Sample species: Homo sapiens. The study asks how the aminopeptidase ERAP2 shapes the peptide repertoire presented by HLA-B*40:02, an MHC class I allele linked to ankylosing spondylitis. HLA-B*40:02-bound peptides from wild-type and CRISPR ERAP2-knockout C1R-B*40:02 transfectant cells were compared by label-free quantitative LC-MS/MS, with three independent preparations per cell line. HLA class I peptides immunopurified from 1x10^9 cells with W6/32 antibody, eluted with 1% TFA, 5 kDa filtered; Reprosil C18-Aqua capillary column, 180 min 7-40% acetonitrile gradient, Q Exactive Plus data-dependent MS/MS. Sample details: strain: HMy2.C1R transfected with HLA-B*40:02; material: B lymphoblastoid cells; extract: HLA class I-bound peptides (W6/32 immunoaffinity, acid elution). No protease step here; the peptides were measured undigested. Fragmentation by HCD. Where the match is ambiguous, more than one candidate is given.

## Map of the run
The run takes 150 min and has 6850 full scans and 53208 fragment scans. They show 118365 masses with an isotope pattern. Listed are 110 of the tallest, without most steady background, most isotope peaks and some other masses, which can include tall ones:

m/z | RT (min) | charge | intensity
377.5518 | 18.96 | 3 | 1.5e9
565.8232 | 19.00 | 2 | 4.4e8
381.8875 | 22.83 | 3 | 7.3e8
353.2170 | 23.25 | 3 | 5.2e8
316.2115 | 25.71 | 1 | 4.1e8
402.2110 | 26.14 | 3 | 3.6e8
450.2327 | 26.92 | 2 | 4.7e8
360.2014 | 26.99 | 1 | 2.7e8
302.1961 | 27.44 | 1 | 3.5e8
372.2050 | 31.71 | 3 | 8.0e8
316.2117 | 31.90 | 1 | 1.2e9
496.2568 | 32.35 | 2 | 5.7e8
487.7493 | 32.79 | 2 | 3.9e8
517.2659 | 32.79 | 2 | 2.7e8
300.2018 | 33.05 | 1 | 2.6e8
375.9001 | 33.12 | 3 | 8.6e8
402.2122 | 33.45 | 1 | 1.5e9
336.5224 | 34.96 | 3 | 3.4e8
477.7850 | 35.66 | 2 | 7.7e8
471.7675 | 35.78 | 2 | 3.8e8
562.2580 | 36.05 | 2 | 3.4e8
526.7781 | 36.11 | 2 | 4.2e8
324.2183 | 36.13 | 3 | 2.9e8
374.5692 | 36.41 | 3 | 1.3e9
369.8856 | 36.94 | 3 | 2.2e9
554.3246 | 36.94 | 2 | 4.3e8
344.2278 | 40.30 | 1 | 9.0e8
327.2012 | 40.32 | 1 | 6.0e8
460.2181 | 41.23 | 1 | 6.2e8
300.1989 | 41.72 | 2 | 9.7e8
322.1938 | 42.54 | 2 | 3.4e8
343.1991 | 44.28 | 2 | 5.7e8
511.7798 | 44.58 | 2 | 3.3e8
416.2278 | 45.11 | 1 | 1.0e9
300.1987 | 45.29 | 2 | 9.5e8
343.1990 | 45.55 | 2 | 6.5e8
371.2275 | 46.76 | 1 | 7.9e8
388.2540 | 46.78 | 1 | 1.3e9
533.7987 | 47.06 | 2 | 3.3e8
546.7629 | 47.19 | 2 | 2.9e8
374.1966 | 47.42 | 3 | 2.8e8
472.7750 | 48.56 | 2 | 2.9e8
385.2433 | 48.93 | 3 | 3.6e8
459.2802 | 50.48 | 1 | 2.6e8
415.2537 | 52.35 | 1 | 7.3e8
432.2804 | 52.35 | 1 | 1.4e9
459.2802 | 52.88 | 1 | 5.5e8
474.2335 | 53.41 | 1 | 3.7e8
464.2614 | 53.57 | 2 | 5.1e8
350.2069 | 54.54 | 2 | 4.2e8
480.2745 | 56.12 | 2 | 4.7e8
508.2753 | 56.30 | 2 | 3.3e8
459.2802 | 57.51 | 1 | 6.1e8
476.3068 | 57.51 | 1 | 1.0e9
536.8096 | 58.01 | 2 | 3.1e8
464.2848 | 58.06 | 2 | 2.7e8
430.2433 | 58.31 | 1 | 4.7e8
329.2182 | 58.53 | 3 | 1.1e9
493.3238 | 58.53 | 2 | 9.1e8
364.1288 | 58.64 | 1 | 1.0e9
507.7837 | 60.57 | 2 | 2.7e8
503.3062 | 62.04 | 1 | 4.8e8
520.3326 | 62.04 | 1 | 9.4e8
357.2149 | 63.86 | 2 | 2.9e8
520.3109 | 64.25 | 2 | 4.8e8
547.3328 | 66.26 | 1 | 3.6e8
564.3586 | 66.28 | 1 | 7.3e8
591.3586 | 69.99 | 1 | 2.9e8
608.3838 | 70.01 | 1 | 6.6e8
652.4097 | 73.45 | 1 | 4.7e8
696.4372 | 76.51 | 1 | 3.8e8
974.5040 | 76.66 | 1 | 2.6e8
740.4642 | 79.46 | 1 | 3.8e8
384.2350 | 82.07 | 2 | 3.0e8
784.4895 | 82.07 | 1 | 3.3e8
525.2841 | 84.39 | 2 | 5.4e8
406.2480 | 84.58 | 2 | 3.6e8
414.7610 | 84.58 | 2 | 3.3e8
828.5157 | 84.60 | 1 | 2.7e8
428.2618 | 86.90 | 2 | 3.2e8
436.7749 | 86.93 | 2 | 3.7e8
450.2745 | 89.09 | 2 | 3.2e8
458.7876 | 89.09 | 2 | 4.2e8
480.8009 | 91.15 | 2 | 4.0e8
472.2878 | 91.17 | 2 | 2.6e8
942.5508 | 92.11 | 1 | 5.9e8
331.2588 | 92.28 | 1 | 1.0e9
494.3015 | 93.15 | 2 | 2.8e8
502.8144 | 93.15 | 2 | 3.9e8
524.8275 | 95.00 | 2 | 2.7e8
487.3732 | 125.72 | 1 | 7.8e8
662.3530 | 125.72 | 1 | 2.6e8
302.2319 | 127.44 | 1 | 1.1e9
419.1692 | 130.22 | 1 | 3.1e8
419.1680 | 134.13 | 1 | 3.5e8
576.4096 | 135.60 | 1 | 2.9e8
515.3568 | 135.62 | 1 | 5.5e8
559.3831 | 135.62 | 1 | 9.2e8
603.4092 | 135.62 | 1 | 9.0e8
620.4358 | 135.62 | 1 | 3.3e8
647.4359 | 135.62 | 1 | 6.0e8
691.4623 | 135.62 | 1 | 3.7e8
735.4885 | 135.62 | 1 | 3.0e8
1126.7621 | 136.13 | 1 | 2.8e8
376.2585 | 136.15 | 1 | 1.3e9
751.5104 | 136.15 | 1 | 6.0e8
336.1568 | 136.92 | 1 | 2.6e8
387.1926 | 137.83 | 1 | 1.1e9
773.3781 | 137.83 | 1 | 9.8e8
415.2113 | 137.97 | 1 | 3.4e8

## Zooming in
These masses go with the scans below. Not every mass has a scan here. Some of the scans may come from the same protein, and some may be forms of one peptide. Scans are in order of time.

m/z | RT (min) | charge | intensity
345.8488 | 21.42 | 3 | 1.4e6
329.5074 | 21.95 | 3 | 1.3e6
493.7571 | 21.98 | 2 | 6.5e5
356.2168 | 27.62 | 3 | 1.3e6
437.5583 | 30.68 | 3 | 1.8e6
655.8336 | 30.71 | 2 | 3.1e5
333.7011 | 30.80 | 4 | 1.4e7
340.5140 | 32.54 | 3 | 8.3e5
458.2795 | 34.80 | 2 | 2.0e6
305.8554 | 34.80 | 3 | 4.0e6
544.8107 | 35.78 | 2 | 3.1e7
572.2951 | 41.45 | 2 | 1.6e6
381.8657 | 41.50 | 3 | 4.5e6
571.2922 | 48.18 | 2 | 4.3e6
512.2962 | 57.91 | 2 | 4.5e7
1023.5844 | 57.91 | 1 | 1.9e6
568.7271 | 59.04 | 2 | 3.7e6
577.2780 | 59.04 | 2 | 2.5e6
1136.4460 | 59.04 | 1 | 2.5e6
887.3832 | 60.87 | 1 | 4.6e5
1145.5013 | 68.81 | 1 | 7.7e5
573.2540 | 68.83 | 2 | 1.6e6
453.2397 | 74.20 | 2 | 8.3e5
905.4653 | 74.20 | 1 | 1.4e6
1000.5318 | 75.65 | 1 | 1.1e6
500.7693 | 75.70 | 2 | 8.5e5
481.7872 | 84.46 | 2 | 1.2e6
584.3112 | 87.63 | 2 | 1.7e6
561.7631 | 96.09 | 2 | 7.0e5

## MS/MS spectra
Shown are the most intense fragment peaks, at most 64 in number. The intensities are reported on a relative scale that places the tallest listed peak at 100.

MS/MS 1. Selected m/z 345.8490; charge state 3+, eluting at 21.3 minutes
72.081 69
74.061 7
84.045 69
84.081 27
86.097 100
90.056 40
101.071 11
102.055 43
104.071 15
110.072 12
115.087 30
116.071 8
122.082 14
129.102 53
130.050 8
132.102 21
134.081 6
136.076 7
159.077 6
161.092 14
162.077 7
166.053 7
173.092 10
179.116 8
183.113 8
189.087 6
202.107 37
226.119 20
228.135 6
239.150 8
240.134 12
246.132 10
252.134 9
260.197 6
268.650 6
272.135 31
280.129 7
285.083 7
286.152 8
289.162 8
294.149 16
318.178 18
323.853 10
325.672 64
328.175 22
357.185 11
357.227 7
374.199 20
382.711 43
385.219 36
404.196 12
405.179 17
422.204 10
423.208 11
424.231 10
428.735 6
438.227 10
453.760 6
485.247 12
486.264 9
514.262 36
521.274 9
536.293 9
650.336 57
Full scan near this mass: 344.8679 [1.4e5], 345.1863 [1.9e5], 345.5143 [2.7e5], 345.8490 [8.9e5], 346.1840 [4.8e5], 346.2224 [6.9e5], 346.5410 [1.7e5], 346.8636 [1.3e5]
Leading candidate: REHLNPQAA, 0.99
Interpreted peaks: 84.045 [E-H2O immonium]; 86.097 [L/I immonium]; 90.056 [y1]; 101.071 [Q immonium]; 102.055 [E immonium]; 110.072 [H immonium]; 161.092 [y2]; 268.650 [b4^2+]; 286.152 [b2]; 325.672 [b5^2+]; 374.199 [b6^2+]; 423.208 [b3]; 438.227 [b7^2+]; 536.293 [b4]; 650.336 [b5]

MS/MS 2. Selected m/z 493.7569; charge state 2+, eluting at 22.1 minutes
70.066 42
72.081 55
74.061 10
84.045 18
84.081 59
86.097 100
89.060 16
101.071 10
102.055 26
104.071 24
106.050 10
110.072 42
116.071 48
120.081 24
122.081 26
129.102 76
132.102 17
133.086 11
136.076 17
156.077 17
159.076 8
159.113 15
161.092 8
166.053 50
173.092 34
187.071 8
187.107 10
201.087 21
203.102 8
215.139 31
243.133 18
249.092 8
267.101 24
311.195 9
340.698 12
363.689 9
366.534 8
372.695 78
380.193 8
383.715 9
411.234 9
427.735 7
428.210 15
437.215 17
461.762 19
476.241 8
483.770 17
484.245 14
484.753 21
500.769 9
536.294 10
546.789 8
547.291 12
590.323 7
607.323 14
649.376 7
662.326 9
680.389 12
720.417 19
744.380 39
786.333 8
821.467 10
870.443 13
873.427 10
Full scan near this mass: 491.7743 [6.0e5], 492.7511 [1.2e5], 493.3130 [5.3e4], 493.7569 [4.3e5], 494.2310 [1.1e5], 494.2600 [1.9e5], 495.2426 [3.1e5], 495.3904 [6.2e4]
Leading candidate: LEHRIATM[Oxidation], 0.99
Interpreted peaks: 74.061 [T immonium]; 84.045 [E-H2O immonium]; 86.097 [L/I immonium]; 102.055 [E immonium]; 110.072 [H immonium]; 166.053 [y1]; 173.092 [int AT]; 203.102 [y2-CH4SO]; 215.139 [a2]; 243.133 [b2]; 249.092 [y2-H2O]; 267.101 [y2]; 340.698 [y6-CH4SO^2+]; 363.689 [y6-H2O^2+]; 372.695 [y6^2+]; 380.193 [b3]; 411.234 [b7^2+]; 428.210 [y7-H2O^2+]; 437.215 [y7^2+]; 461.762 [parent-CH4SO^2+]; 484.753 [parent-H2O^2+]; 536.294 [b4]; 607.323 [y5]; 649.376 [b5]; 720.417 [b6]; 744.380 [y6]; 821.467 [b7]; 873.427 [y7]

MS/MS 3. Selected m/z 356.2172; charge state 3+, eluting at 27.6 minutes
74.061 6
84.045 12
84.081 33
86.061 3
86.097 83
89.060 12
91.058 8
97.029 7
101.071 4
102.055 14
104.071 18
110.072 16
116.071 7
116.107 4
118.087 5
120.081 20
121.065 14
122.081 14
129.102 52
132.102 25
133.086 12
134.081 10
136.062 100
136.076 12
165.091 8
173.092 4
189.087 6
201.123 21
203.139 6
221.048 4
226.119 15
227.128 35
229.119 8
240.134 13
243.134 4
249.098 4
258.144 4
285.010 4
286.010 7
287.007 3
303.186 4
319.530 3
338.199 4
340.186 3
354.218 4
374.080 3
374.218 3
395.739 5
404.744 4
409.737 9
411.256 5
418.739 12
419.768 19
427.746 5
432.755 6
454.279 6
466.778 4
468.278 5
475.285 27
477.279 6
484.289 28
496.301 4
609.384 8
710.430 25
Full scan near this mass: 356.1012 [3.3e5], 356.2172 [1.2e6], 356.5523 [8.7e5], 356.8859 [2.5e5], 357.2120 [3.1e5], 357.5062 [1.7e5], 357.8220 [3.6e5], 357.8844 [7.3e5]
Leading candidate: VEKTLRHAL, 0.99
Interpreted peaks: 74.061 [T immonium]; 84.045 [E-H2O immonium]; 84.081 [K-NH3 immonium]; 86.097 [L/I immonium]; 102.055 [E immonium]; 110.072 [H immonium]; 132.102 [y1]; 201.123 [a2]; 203.139 [y2]; 229.119 [b2]; 340.186 [b3-NH3]; 411.256 [y7-NH3^2+]; 419.768 [y7^2+]; 432.755 [b7^2+]; 468.278 [b8^2+]; 475.285 [y8-H2O^2+]; 484.289 [y8^2+]; 496.301 [y4]; 609.384 [y5]; 710.430 [y6]

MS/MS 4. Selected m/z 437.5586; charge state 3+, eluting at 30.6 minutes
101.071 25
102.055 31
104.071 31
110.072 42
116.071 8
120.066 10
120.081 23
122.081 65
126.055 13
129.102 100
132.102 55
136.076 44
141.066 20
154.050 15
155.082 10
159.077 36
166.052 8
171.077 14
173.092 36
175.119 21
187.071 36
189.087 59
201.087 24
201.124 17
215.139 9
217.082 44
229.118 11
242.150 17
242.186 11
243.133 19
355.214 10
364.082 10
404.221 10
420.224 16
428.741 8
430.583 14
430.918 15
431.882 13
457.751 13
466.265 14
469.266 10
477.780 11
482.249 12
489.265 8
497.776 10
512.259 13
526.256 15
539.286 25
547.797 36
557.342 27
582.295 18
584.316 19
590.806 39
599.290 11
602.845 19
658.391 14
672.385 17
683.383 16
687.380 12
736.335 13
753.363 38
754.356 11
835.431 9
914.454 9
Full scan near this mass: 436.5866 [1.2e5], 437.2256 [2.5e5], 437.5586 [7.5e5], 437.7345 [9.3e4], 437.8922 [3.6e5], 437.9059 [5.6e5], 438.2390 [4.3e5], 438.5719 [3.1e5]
Leading candidate: SEYHRIQHQL, 0.99
Interpreted peaks: 101.071 [Q immonium]; 102.055 [E immonium]; 110.072 [H immonium]; 132.102 [y1]; 136.076 [Y immonium]; 189.087 [a2]; 217.082 [b2]; 242.150 [y2-H2O]; 243.133 [y2-NH3]; 431.882 [parent-NH3^3+]; 457.751 [y7-NH3^2+]; 466.265 [y7^2+]; 526.256 [b8^2+]; 539.286 [y8-NH3^2+]; 547.797 [y8^2+]; 914.454 [b7]

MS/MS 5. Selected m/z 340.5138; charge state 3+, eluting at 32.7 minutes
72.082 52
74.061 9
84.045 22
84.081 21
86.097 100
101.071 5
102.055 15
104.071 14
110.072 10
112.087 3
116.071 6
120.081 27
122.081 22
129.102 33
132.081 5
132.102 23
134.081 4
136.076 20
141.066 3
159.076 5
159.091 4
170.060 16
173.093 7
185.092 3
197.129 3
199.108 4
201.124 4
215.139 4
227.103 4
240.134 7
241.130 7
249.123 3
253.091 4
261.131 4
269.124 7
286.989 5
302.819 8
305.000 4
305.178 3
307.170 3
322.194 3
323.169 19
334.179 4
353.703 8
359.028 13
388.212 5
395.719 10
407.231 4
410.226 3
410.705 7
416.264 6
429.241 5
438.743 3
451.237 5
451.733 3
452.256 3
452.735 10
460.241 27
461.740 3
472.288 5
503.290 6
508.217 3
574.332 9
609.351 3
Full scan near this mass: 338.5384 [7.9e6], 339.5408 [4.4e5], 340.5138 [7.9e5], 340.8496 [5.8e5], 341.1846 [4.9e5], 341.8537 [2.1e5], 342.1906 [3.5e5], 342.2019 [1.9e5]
Leading candidate: PESPHRPSL, 0.99
Interpreted peaks: 84.045 [E-H2O immonium]; 86.097 [L/I immonium]; 102.055 [E immonium]; 110.072 [H immonium]; 112.087 [R-NH3 immonium]; 132.102 [y1]; 199.108 [a2]; 201.124 [y2-H2O]; 227.103 [b2]; 305.178 [y5^2+]; 353.703 [y6^2+]; 388.212 [y7-H2O^2+]; 452.735 [y8-H2O^2+]; 461.740 [y8^2+]; 472.288 [y4]; 609.351 [y5]

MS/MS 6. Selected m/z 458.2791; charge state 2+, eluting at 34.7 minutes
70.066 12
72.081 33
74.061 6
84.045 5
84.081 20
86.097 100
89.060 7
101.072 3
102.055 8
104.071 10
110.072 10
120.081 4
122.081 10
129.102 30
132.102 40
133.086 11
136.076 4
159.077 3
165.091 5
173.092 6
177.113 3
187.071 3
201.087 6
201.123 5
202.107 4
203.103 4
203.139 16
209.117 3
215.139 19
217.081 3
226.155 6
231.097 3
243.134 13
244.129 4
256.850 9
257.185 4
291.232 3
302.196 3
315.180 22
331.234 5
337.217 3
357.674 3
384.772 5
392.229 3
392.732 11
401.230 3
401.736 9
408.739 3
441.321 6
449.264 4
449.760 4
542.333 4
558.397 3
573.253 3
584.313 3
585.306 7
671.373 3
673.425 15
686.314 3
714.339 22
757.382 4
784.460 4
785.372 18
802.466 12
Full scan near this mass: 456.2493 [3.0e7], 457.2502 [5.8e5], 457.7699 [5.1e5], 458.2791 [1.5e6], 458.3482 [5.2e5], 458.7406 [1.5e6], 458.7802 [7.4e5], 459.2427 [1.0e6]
Leading candidate: IEDKVKAL, 0.65; else LEDKVKAL, 0.30
Interpreted peaks (best match): 72.081 [V immonium]; 84.045 [E-H2O immonium]; 84.081 [K-NH3 immonium]; 86.097 [L/I immonium]; 102.055 [E immonium]; 132.102 [y1]; 203.139 [y2]; 215.139 [a2]; 243.134 [b2]; 244.129 [int DK]; 331.234 [y3]; 337.217 [y6^2+]; 392.732 [b7^2+]; 401.736 [y7^2+]; 558.397 [y5]; 673.425 [y6]; 784.460 [b7]; 802.466 [y7]

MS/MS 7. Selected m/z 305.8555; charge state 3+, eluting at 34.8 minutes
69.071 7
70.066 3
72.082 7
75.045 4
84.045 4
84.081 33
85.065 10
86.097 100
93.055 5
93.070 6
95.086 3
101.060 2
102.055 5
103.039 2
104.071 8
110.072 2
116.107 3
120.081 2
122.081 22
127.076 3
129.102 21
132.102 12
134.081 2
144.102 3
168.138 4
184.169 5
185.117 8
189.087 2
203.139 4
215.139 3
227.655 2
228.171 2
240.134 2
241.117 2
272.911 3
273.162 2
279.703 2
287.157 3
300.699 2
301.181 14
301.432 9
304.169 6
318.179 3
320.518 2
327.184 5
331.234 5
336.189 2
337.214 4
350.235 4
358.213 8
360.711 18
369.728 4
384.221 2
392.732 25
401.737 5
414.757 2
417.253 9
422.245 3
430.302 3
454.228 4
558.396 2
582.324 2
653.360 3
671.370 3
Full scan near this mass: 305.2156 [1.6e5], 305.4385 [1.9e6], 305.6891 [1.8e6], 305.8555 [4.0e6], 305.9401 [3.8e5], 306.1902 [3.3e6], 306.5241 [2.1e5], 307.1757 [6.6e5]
Leading candidate: IEDKVKAL, 0.65; else LEDKVKAL, 0.30
Interpreted peaks (best match): 72.082 [V immonium]; 84.045 [E-H2O immonium]; 84.081 [K-NH3 immonium]; 86.097 [L/I immonium]; 102.055 [E immonium]; 132.102 [y1]; 203.139 [y2]; 215.139 [a2]; 279.703 [y5^2+]; 331.234 [y3]; 337.214 [y6^2+]; 384.221 [b7-NH3^2+]; 392.732 [b7^2+]; 401.737 [y7^2+]; 430.302 [y4]; 558.396 [y5]

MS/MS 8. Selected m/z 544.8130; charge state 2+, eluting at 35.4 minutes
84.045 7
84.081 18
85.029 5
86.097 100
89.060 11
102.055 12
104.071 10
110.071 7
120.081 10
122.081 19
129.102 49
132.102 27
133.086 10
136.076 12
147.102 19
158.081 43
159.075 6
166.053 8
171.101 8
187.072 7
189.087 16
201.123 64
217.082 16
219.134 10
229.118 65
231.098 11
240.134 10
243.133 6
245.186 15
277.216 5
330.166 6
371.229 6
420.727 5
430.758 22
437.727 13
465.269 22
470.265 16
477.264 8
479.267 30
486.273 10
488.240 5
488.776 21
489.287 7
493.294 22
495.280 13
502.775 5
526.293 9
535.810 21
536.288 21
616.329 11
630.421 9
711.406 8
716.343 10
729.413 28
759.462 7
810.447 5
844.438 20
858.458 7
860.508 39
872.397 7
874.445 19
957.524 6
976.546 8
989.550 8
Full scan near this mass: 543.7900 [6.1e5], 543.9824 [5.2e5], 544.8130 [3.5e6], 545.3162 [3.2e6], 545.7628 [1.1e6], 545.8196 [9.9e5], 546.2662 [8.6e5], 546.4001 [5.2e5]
Leading candidate: VETEKEKIL, 0.99
Interpreted peaks: 84.045 [E-H2O immonium]; 84.081 [K-NH3 immonium]; 86.097 [L/I immonium]; 102.055 [E immonium]; 132.102 [y1]; 201.123 [a2]; 229.118 [b2]; 231.098 [int ET]; 245.186 [y2]; 330.166 [b3]; 371.229 [y6-H2O^2+]; 430.758 [y7^2+]; 470.265 [b8-H2O^2+]; 479.267 [b8^2+]; 486.273 [y8-H2O^2+]; 495.280 [y8^2+]; 535.810 [parent-H2O^2+]; 630.421 [y5]; 716.343 [b6]; 759.462 [y6]; 844.438 [b7]; 860.508 [y7]; 957.524 [b8]; 989.550 [y8]

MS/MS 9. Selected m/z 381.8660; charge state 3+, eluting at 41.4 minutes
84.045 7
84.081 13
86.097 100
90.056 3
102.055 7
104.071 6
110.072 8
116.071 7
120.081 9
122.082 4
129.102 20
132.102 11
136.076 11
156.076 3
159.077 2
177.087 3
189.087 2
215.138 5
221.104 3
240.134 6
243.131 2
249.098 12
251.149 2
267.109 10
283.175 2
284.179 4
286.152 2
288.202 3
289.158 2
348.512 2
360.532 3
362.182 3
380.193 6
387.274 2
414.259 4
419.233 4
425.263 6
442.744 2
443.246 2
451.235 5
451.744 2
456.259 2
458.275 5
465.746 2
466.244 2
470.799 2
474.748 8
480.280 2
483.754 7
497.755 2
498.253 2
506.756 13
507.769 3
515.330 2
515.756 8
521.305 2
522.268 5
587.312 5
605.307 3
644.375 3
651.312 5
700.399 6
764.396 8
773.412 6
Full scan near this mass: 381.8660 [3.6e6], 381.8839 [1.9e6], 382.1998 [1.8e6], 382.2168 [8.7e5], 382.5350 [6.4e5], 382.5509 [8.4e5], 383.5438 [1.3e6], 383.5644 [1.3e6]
Leading candidate: LEHLEM[Oxidation]RSL, 0.99
Interpreted peaks: 84.045 [E-H2O immonium]; 86.097 [L/I immonium]; 102.055 [E immonium]; 110.072 [H immonium]; 132.102 [y1]; 215.138 [a2]; 243.131 [b2]; 249.098 [int EH-H2O]; 251.149 [int HL]; 267.109 [int EH]; 360.532 [parent-CH4SO^3+]; 362.182 [b3-H2O]; 380.193 [b3]; 419.233 [y7-CH4SO^2+]; 451.235 [y7^2+]; 458.275 [y4-CH4SO]; 483.754 [y8-CH4SO^2+]; 506.756 [b8^2+]; 515.756 [y8^2+]; 522.268 [y4]; 587.312 [y5-CH4SO]; 651.312 [y5]; 700.399 [y6-CH4SO]; 764.396 [y6]

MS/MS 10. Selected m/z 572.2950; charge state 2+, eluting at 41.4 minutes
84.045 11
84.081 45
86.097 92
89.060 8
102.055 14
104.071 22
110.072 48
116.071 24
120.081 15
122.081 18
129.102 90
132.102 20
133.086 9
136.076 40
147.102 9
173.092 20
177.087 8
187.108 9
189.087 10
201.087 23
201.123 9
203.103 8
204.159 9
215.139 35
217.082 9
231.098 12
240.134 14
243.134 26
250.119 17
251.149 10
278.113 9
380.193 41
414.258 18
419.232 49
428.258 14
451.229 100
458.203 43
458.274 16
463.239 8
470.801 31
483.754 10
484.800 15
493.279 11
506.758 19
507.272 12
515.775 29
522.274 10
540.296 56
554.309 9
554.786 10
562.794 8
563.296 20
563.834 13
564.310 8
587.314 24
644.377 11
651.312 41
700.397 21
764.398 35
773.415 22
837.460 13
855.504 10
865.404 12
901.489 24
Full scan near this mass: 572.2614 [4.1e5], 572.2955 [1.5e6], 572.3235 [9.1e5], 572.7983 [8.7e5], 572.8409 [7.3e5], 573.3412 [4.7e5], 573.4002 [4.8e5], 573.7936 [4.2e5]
The same neutral mass as scan 9, in a different charge state and at about the same time. Shared peaks include scan 9's b2, b3, y1, y4, y5, y6 and y7^2+.
Leading candidate: LEHLEM[Oxidation]RSL, 0.99
Interpreted peaks: 84.045 [E-H2O immonium]; 86.097 [L/I immonium]; 102.055 [E immonium]; 110.072 [H immonium]; 132.102 [y1]; 201.123 [y2-H2O]; 215.139 [a2]; 243.134 [b2]; 380.193 [b3]; 419.232 [y7-CH4SO^2+]; 451.229 [y7^2+]; 458.274 [y4-CH4SO]; 463.239 [b7^2+]; 493.279 [b4]; 522.274 [y4]; 540.296 [parent-CH4SO^2+]; 563.296 [parent-H2O^2+]; 587.314 [y5-CH4SO]; 651.312 [y5]; 700.397 [y6-CH4SO]; 764.398 [y6]; 837.460 [y7-CH4SO]

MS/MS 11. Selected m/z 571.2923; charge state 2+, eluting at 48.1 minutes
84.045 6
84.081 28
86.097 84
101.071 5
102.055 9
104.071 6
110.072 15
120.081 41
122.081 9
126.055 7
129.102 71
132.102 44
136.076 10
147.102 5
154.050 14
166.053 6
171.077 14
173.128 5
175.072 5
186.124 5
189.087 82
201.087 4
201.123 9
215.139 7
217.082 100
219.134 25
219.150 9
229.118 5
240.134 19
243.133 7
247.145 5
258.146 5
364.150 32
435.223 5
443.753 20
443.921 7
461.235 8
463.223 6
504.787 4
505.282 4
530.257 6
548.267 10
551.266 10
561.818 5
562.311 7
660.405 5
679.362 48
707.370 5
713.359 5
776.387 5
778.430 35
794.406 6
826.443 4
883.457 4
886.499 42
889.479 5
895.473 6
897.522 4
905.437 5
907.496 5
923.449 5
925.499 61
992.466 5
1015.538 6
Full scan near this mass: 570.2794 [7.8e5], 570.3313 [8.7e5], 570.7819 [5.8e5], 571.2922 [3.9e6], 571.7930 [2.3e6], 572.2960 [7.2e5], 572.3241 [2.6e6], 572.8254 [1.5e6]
Leading candidate: SEFVKTGSSSL, 0.99
Interpreted peaks: 84.045 [E-H2O immonium]; 84.081 [K-NH3 immonium]; 86.097 [L/I immonium]; 102.055 [E immonium]; 120.081 [F immonium]; 132.102 [y1]; 175.072 [int SS]; 189.087 [a2]; 201.123 [y2-H2O]; 217.082 [b2]; 219.134 [y2]; 219.150 [int FV-CO]; 247.145 [int FV]; 364.150 [b3]; 435.223 [a4]; 463.223 [b4]; 551.266 [y6]; 679.362 [y7]; 778.430 [y8]; 905.437 [b9-H2O]; 907.496 [y9-H2O]; 923.449 [b9]; 925.499 [y9]; 992.466 [b10-H2O]

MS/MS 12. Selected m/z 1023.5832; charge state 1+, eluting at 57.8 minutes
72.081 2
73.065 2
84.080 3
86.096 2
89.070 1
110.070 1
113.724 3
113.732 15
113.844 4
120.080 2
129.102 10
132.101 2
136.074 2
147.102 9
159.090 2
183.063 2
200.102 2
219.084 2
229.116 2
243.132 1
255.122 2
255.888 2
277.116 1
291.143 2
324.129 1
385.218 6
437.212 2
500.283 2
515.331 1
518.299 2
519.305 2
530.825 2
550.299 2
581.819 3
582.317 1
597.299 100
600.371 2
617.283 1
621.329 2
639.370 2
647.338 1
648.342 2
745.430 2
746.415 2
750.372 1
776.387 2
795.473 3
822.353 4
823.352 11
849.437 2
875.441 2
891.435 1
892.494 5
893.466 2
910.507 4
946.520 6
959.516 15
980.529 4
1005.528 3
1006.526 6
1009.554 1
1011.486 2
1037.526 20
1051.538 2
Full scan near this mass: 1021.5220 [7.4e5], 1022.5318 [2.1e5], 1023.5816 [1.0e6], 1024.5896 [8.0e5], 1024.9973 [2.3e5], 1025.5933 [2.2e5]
Leading candidate: VERPDPVVL, 0.98
Interpreted peaks: 72.081 [V immonium]; 86.096 [L/I immonium]; 132.101 [y1]; 229.116 [b2]; 385.218 [b3]; 597.299 [b5]; 639.370 [y6]; 776.387 [b7-NH3]; 795.473 [y7]; 892.494 [b8]

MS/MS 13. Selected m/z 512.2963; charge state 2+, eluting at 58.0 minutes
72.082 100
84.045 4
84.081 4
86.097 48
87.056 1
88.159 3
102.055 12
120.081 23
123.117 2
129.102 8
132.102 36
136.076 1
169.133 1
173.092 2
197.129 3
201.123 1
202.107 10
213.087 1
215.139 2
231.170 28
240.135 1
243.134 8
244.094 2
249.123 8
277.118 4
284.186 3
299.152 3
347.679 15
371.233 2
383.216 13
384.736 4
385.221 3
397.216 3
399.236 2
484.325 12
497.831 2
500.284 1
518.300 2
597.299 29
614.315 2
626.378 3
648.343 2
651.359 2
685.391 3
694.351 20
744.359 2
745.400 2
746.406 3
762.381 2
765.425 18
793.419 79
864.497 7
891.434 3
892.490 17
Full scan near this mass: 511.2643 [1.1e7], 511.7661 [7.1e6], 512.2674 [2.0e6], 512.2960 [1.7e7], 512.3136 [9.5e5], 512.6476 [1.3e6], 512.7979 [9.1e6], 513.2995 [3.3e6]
Same neutral mass as scan 12, at another charge and at about the same time. The peaks in common include scan 12's b3, b5, b8 and y1.
Leading candidate: VERPDPVVL, 0.95
Interpreted peaks: 72.082 [V immonium]; 84.045 [E-H2O immonium]; 86.097 [L/I immonium]; 102.055 [E immonium]; 132.102 [y1]; 169.133 [int PV-CO]; 197.129 [int PV]; 201.123 [a2]; 213.087 [int PD]; 231.170 [y2]; 299.152 [b5^2+]; 347.679 [b6^2+]; 385.221 [b3]; 397.216 [b7^2+]; 597.299 [b5]; 694.351 [b6]; 765.425 [a7]; 793.419 [b7]; 864.497 [a8]; 892.490 [b8]

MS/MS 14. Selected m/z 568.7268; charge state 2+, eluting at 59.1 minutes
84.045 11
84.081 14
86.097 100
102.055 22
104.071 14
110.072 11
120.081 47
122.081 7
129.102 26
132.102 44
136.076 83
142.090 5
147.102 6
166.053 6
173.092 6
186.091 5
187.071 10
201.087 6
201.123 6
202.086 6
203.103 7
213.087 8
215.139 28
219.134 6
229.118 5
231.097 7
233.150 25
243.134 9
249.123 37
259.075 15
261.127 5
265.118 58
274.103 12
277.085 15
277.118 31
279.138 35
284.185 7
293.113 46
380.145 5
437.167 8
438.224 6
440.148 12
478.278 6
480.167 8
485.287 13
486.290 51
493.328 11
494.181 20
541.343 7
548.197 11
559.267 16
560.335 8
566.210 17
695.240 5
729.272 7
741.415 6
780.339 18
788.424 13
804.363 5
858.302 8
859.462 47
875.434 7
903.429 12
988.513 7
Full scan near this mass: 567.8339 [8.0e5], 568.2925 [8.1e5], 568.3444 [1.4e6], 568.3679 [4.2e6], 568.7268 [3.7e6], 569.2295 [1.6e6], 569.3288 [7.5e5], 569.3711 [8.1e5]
Leading candidate: YESGEYEM[Oxidation]L, 0.99
Interpreted peaks: 84.045 [E-H2O immonium]; 86.097 [L/I immonium]; 102.055 [E immonium]; 132.102 [y1]; 136.076 [Y immonium]; 215.139 [y2-CH4SO]; 261.127 [y2-H2O]; 265.118 [a2]; 274.103 [int ESG]; 279.138 [y2]; 293.113 [b2]; 380.145 [b3]; 437.167 [b4]; 440.148 [int YEM[Oxidation]]; 548.197 [b5-H2O]; 566.210 [b5]; 729.272 [b6]; 780.339 [y7-CH4SO]
Apparently also in the isolation window: FEAGDRQVTL, 2+, precursor 568.29. Ions: 233.150 [y2]; 277.118 [b2]; 788.424 [y7]; 804.363 [b7]; 859.462 [y8]; 903.429 [b8]

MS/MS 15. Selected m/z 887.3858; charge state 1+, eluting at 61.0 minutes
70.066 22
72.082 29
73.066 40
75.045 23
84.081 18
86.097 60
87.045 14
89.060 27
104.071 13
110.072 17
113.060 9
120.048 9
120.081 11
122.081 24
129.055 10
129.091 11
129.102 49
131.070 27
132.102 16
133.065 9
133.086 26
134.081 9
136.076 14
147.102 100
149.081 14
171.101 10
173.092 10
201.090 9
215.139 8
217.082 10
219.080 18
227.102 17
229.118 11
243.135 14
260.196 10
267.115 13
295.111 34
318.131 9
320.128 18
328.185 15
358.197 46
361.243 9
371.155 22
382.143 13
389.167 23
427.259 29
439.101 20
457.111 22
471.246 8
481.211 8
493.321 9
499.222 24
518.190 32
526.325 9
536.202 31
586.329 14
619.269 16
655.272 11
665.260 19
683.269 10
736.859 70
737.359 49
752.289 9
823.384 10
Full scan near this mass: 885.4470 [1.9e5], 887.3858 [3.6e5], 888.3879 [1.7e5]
Leading candidate: SETAM[Oxidation]FSV, 0.99
Interpreted peaks: 72.082 [V immonium]; 120.081 [F immonium]; 217.082 [b2]; 318.131 [b3]; 371.155 [b4-H2O]; 389.167 [b4]; 481.211 [y4-H2O]; 499.222 [y4]; 518.190 [b5-H2O]; 536.202 [b5]; 619.269 [b6-CH4SO]; 655.272 [a6]; 665.260 [b6-H2O]; 683.269 [b6]; 752.289 [b7-H2O]; 823.384 [parent-CH4SO]

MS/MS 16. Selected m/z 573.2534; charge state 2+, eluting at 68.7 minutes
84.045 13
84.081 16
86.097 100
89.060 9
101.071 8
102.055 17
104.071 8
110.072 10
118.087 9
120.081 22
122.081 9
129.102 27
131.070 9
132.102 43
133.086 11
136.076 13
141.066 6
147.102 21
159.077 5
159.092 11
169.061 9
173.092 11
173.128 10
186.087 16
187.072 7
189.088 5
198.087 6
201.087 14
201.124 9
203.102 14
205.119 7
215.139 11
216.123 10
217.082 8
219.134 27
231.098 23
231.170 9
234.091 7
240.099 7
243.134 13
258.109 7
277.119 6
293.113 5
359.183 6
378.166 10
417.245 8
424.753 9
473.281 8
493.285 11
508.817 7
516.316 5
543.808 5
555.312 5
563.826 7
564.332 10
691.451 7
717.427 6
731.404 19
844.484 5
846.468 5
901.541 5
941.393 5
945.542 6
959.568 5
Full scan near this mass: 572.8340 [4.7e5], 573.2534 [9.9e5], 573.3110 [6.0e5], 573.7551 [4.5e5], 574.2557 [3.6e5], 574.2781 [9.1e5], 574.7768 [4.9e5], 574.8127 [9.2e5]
Leading candidate: TEFYEQESI, 0.95
Interpreted peaks: 84.045 [E-H2O immonium]; 86.097 [L/I immonium]; 101.071 [Q immonium]; 102.055 [E immonium]; 120.081 [F immonium]; 132.102 [y1]; 136.076 [Y immonium]; 201.124 [y2-H2O]; 203.102 [a2]; 219.134 [y2]; 231.098 [b2]; 378.166 [b3]

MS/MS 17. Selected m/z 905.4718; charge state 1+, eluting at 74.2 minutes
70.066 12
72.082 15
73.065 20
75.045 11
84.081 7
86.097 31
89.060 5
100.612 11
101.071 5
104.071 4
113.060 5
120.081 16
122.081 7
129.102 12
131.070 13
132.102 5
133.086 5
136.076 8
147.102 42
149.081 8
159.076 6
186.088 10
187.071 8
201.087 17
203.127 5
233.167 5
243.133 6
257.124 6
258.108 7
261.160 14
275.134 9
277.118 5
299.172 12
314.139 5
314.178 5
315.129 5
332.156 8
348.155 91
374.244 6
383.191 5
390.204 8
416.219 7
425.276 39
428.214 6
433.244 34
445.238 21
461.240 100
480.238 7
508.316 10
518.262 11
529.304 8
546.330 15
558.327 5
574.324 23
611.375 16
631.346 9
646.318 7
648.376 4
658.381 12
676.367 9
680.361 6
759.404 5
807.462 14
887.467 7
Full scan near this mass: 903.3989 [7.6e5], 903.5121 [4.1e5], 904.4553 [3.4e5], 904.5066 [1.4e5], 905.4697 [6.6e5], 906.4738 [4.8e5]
Leading candidate: AEFLIGQGA, 0.99
Interpreted peaks: 86.097 [L/I immonium]; 101.071 [Q immonium]; 120.081 [F immonium]; 186.088 [int GQ]; 201.087 [b2]; 233.167 [int FL-CO]; 257.124 [y3-H2O]; 261.160 [int FL]; 275.134 [y3]; 277.118 [int EF]; 299.172 [int IGQ]; 315.129 [y4-NH3]; 332.156 [y4]; 348.155 [b3]; 374.244 [int FLI]; 390.204 [int EFL]; 428.214 [y5-NH3]; 433.244 [a4]; 445.238 [y5]; 461.240 [b4]; 546.330 [a5]; 558.327 [y6]; 574.324 [b5]; 631.346 [b6]; 759.404 [b7]; 887.467 [parent-H2O]

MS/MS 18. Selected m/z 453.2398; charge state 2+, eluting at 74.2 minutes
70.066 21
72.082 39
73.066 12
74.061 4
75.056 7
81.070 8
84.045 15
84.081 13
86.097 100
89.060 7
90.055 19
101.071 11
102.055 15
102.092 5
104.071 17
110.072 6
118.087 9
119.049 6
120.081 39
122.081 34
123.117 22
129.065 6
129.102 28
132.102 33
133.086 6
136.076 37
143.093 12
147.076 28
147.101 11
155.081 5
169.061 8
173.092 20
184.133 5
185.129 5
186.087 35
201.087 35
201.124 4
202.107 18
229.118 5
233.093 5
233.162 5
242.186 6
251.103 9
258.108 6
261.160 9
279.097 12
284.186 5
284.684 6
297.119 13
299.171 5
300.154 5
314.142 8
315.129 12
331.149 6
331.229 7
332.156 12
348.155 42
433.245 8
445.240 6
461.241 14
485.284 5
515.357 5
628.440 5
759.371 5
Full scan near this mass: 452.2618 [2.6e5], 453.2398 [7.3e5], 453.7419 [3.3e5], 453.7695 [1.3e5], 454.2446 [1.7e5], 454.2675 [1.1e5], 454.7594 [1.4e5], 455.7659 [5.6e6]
The same neutral mass as scan 17, at another charge and at about the same time. Recurring here: scan 17's b2, b3, b4, y4 and y5.
Leading candidate: AEFLIGQGA, 0.99
Interpreted peaks: 84.045 [E-H2O immonium]; 86.097 [L/I immonium]; 90.055 [y1]; 101.071 [Q immonium]; 102.055 [E immonium]; 120.081 [F immonium]; 129.065 [y2-H2O]; 147.076 [y2]; 173.092 [a2]; 201.087 [b2]; 258.108 [y3-NH3]; 299.171 [int IGQ]; 315.129 [y4-NH3]; 332.156 [y4]; 348.155 [b3]; 433.245 [a4]; 445.240 [y5]; 461.241 [b4]

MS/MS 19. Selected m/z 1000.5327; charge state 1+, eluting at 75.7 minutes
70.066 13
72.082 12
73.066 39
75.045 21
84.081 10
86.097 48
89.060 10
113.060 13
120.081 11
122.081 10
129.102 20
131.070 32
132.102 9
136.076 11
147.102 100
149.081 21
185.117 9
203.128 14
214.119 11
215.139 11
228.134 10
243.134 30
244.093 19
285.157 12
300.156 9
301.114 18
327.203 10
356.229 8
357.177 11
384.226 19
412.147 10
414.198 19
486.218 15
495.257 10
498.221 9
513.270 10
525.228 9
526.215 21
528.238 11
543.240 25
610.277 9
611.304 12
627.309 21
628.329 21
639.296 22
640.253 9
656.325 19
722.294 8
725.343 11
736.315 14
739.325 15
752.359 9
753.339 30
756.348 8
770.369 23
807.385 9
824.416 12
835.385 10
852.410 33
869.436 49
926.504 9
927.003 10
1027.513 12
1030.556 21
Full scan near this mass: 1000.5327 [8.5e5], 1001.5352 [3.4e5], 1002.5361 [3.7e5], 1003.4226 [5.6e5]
Leading candidate: IENEGLNVL, 0.99
Interpreted peaks: 72.082 [V immonium]; 86.097 [L/I immonium]; 132.102 [y1]; 215.139 [a2]; 243.134 [b2]; 285.157 [int GLN]; 300.156 [int EGL]; 301.114 [int NEG]; 327.203 [y3-H2O]; 357.177 [b3]; 384.226 [int GLNV]; 414.198 [int NEGL]; 486.218 [b4]; 525.228 [b5-H2O]; 526.215 [b5-NH3]; 543.240 [b5]; 628.329 [a6]; 639.296 [b6-NH3]; 656.325 [b6]; 752.359 [b7-H2O]; 753.339 [b7-NH3]; 770.369 [b7]; 852.410 [b8-NH3]; 869.436 [b8]

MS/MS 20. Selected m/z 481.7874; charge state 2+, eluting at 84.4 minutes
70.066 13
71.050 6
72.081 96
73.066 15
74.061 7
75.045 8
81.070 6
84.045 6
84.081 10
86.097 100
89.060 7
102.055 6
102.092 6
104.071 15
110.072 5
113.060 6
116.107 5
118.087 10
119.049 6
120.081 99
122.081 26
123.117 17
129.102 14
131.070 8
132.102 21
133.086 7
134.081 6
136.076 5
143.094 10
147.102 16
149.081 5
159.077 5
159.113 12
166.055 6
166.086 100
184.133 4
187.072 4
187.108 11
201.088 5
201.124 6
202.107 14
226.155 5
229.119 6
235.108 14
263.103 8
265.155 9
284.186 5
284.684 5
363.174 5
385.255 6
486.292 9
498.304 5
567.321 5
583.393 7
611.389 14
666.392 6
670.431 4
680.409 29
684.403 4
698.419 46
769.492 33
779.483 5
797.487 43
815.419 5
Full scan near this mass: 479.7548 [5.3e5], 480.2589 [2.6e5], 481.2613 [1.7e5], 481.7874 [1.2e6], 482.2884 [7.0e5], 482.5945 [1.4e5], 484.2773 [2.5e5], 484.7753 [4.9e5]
Leading candidate: IDRLISVF, 0.85
Interpreted peaks: 72.081 [V immonium]; 86.097 [L/I immonium]; 120.081 [F immonium]; 159.113 [int SV-CO]; 166.086 [y1]; 187.108 [int SV]; 201.124 [a2]; 229.119 [b2]; 265.155 [y2]; 498.304 [b4]; 583.393 [a5]; 611.389 [b5]; 680.409 [b6-H2O]; 698.419 [b6]; 769.492 [a7]; 779.483 [b7-H2O]; 797.487 [b7]

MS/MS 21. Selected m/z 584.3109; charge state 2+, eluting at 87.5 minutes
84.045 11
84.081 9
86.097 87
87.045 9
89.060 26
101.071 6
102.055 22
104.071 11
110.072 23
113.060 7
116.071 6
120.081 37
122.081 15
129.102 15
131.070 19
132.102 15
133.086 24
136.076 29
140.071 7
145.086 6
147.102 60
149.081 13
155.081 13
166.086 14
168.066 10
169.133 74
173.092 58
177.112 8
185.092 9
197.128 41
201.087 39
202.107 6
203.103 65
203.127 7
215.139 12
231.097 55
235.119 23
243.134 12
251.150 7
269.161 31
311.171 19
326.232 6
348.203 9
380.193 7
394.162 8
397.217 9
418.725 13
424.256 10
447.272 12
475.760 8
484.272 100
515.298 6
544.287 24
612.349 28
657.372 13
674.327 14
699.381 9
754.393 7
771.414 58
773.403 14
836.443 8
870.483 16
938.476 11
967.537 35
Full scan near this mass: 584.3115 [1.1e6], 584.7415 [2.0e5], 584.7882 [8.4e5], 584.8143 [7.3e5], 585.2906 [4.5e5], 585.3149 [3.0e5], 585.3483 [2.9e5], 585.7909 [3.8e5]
Leading candidate: AEPVNLFQHL, 0.99
Interpreted peaks: 84.045 [E-H2O immonium]; 86.097 [L/I immonium]; 101.071 [Q immonium]; 102.055 [E immonium]; 110.072 [H immonium]; 120.081 [F immonium]; 132.102 [y1]; 169.133 [int PV-CO]; 173.092 [a2]; 197.128 [int PV]; 201.087 [b2]; 251.150 [y2-H2O]; 269.161 [y2]; 311.171 [int PVN]; 380.193 [y3-NH3]; 397.217 [y3]; 424.256 [int PVNL]; 475.760 [y8-NH3^2+]; 484.272 [y8^2+]; 544.287 [y4]; 657.372 [y5]; 699.381 [int PVNLFQ]; 754.393 [y6-NH3]; 870.483 [y7]; 967.537 [y8]

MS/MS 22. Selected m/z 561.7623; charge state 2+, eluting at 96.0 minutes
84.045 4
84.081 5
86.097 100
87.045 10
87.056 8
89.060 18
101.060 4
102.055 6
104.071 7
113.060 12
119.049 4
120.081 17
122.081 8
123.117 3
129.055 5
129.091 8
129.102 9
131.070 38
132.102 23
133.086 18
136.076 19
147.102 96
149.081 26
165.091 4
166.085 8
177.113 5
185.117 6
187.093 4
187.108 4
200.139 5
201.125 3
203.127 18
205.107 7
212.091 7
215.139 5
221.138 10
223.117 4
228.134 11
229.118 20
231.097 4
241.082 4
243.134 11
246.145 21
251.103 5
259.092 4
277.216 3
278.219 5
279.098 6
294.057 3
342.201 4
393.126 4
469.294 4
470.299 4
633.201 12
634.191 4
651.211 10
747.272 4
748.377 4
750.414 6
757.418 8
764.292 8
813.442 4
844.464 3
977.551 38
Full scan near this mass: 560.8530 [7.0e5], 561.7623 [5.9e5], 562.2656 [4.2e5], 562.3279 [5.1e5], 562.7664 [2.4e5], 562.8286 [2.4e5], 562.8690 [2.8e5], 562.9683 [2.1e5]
Leading candidate: unidentified

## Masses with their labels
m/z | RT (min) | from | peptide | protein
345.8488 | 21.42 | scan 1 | REHLNPQAA | TRRAP
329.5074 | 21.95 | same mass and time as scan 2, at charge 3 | LEHRIATM[Oxidation] | NIN
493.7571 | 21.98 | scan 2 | LEHRIATM[Oxidation] | NIN
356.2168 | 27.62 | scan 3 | VEKTLRHAL | POLE
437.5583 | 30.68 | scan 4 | SEYHRIQHQL | POLE
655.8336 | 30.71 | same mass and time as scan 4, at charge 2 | SEYHRIQHQL | POLE
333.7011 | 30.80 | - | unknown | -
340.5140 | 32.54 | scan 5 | PESPHRPSL | INPP5D
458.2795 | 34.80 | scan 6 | IEDKVKAL (I or L uncertain) | INPP5D (or a close relative)
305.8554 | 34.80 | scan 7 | IEDKVKAL (I or L uncertain) | INPP5D (or a close relative)
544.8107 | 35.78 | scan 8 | VETEKEKIL | INPP5D
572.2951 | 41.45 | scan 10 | LEHLEM[Oxidation]RSL | POLE
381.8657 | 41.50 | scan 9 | LEHLEM[Oxidation]RSL | POLE
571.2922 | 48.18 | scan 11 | SEFVKTGSSSL | INPP5D
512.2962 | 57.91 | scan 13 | VERPDPVVL | POLE
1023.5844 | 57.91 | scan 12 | VERPDPVVL | POLE
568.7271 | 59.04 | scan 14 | YESGEYEM[Oxidation]L | DCTN2
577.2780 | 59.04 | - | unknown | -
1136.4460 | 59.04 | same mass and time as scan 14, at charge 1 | YESGEYEM[Oxidation]L | DCTN2
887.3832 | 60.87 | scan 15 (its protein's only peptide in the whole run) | SETAM[Oxidation]FSV | PPM1G (rests on one peptide)
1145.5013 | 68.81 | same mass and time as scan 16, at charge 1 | TEFYEQESI | TRRAP
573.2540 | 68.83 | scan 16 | TEFYEQESI | TRRAP
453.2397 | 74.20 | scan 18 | AEFLIGQGA | PPP1R12A
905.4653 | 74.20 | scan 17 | AEFLIGQGA | PPP1R12A
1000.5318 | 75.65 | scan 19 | IENEGLNVL | NIN
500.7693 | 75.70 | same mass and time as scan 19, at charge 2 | IENEGLNVL | NIN
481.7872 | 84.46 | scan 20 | IDRLISVF | TRRAP
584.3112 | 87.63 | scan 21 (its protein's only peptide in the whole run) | AEPVNLFQHL | ITPRIPL1 (rests on one peptide)
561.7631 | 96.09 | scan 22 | unknown | -

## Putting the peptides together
- Scans 1, 16 and 20: 3 peptides of Transformation/transcription domain-associated protein (TRRAP, Q9Y4A5). These scans cover residues 2286-2293, 2302-2310 and 2729-2737 of its 3859 residues.
- Scans 2 and 19: 2 peptides of Ninein (NIN, Q8N4C6). These scans cover residues 1316-1324 and 1736-1743 of its 2090 residues.
- Scans 3, 4, 9, 10, 12 and 13: 4 peptides of DNA polymerase epsilon catalytic subunit A (POLE, Q07864). These scans cover residues 264-272, 574-582, 681-690 and 1465-1473 of its 2286 residues.
- Scans 5, 6, 7, 8 and 11: 4 peptides of Phosphatidylinositol 3,4,5-trisphosphate 5-phosphatase 1 (INPP5D, Q92835). These scans cover residues 196-206, 275-282, 287-295 and 361-369 of its 1189 residues. 1 of the peptides could also come from a close relative.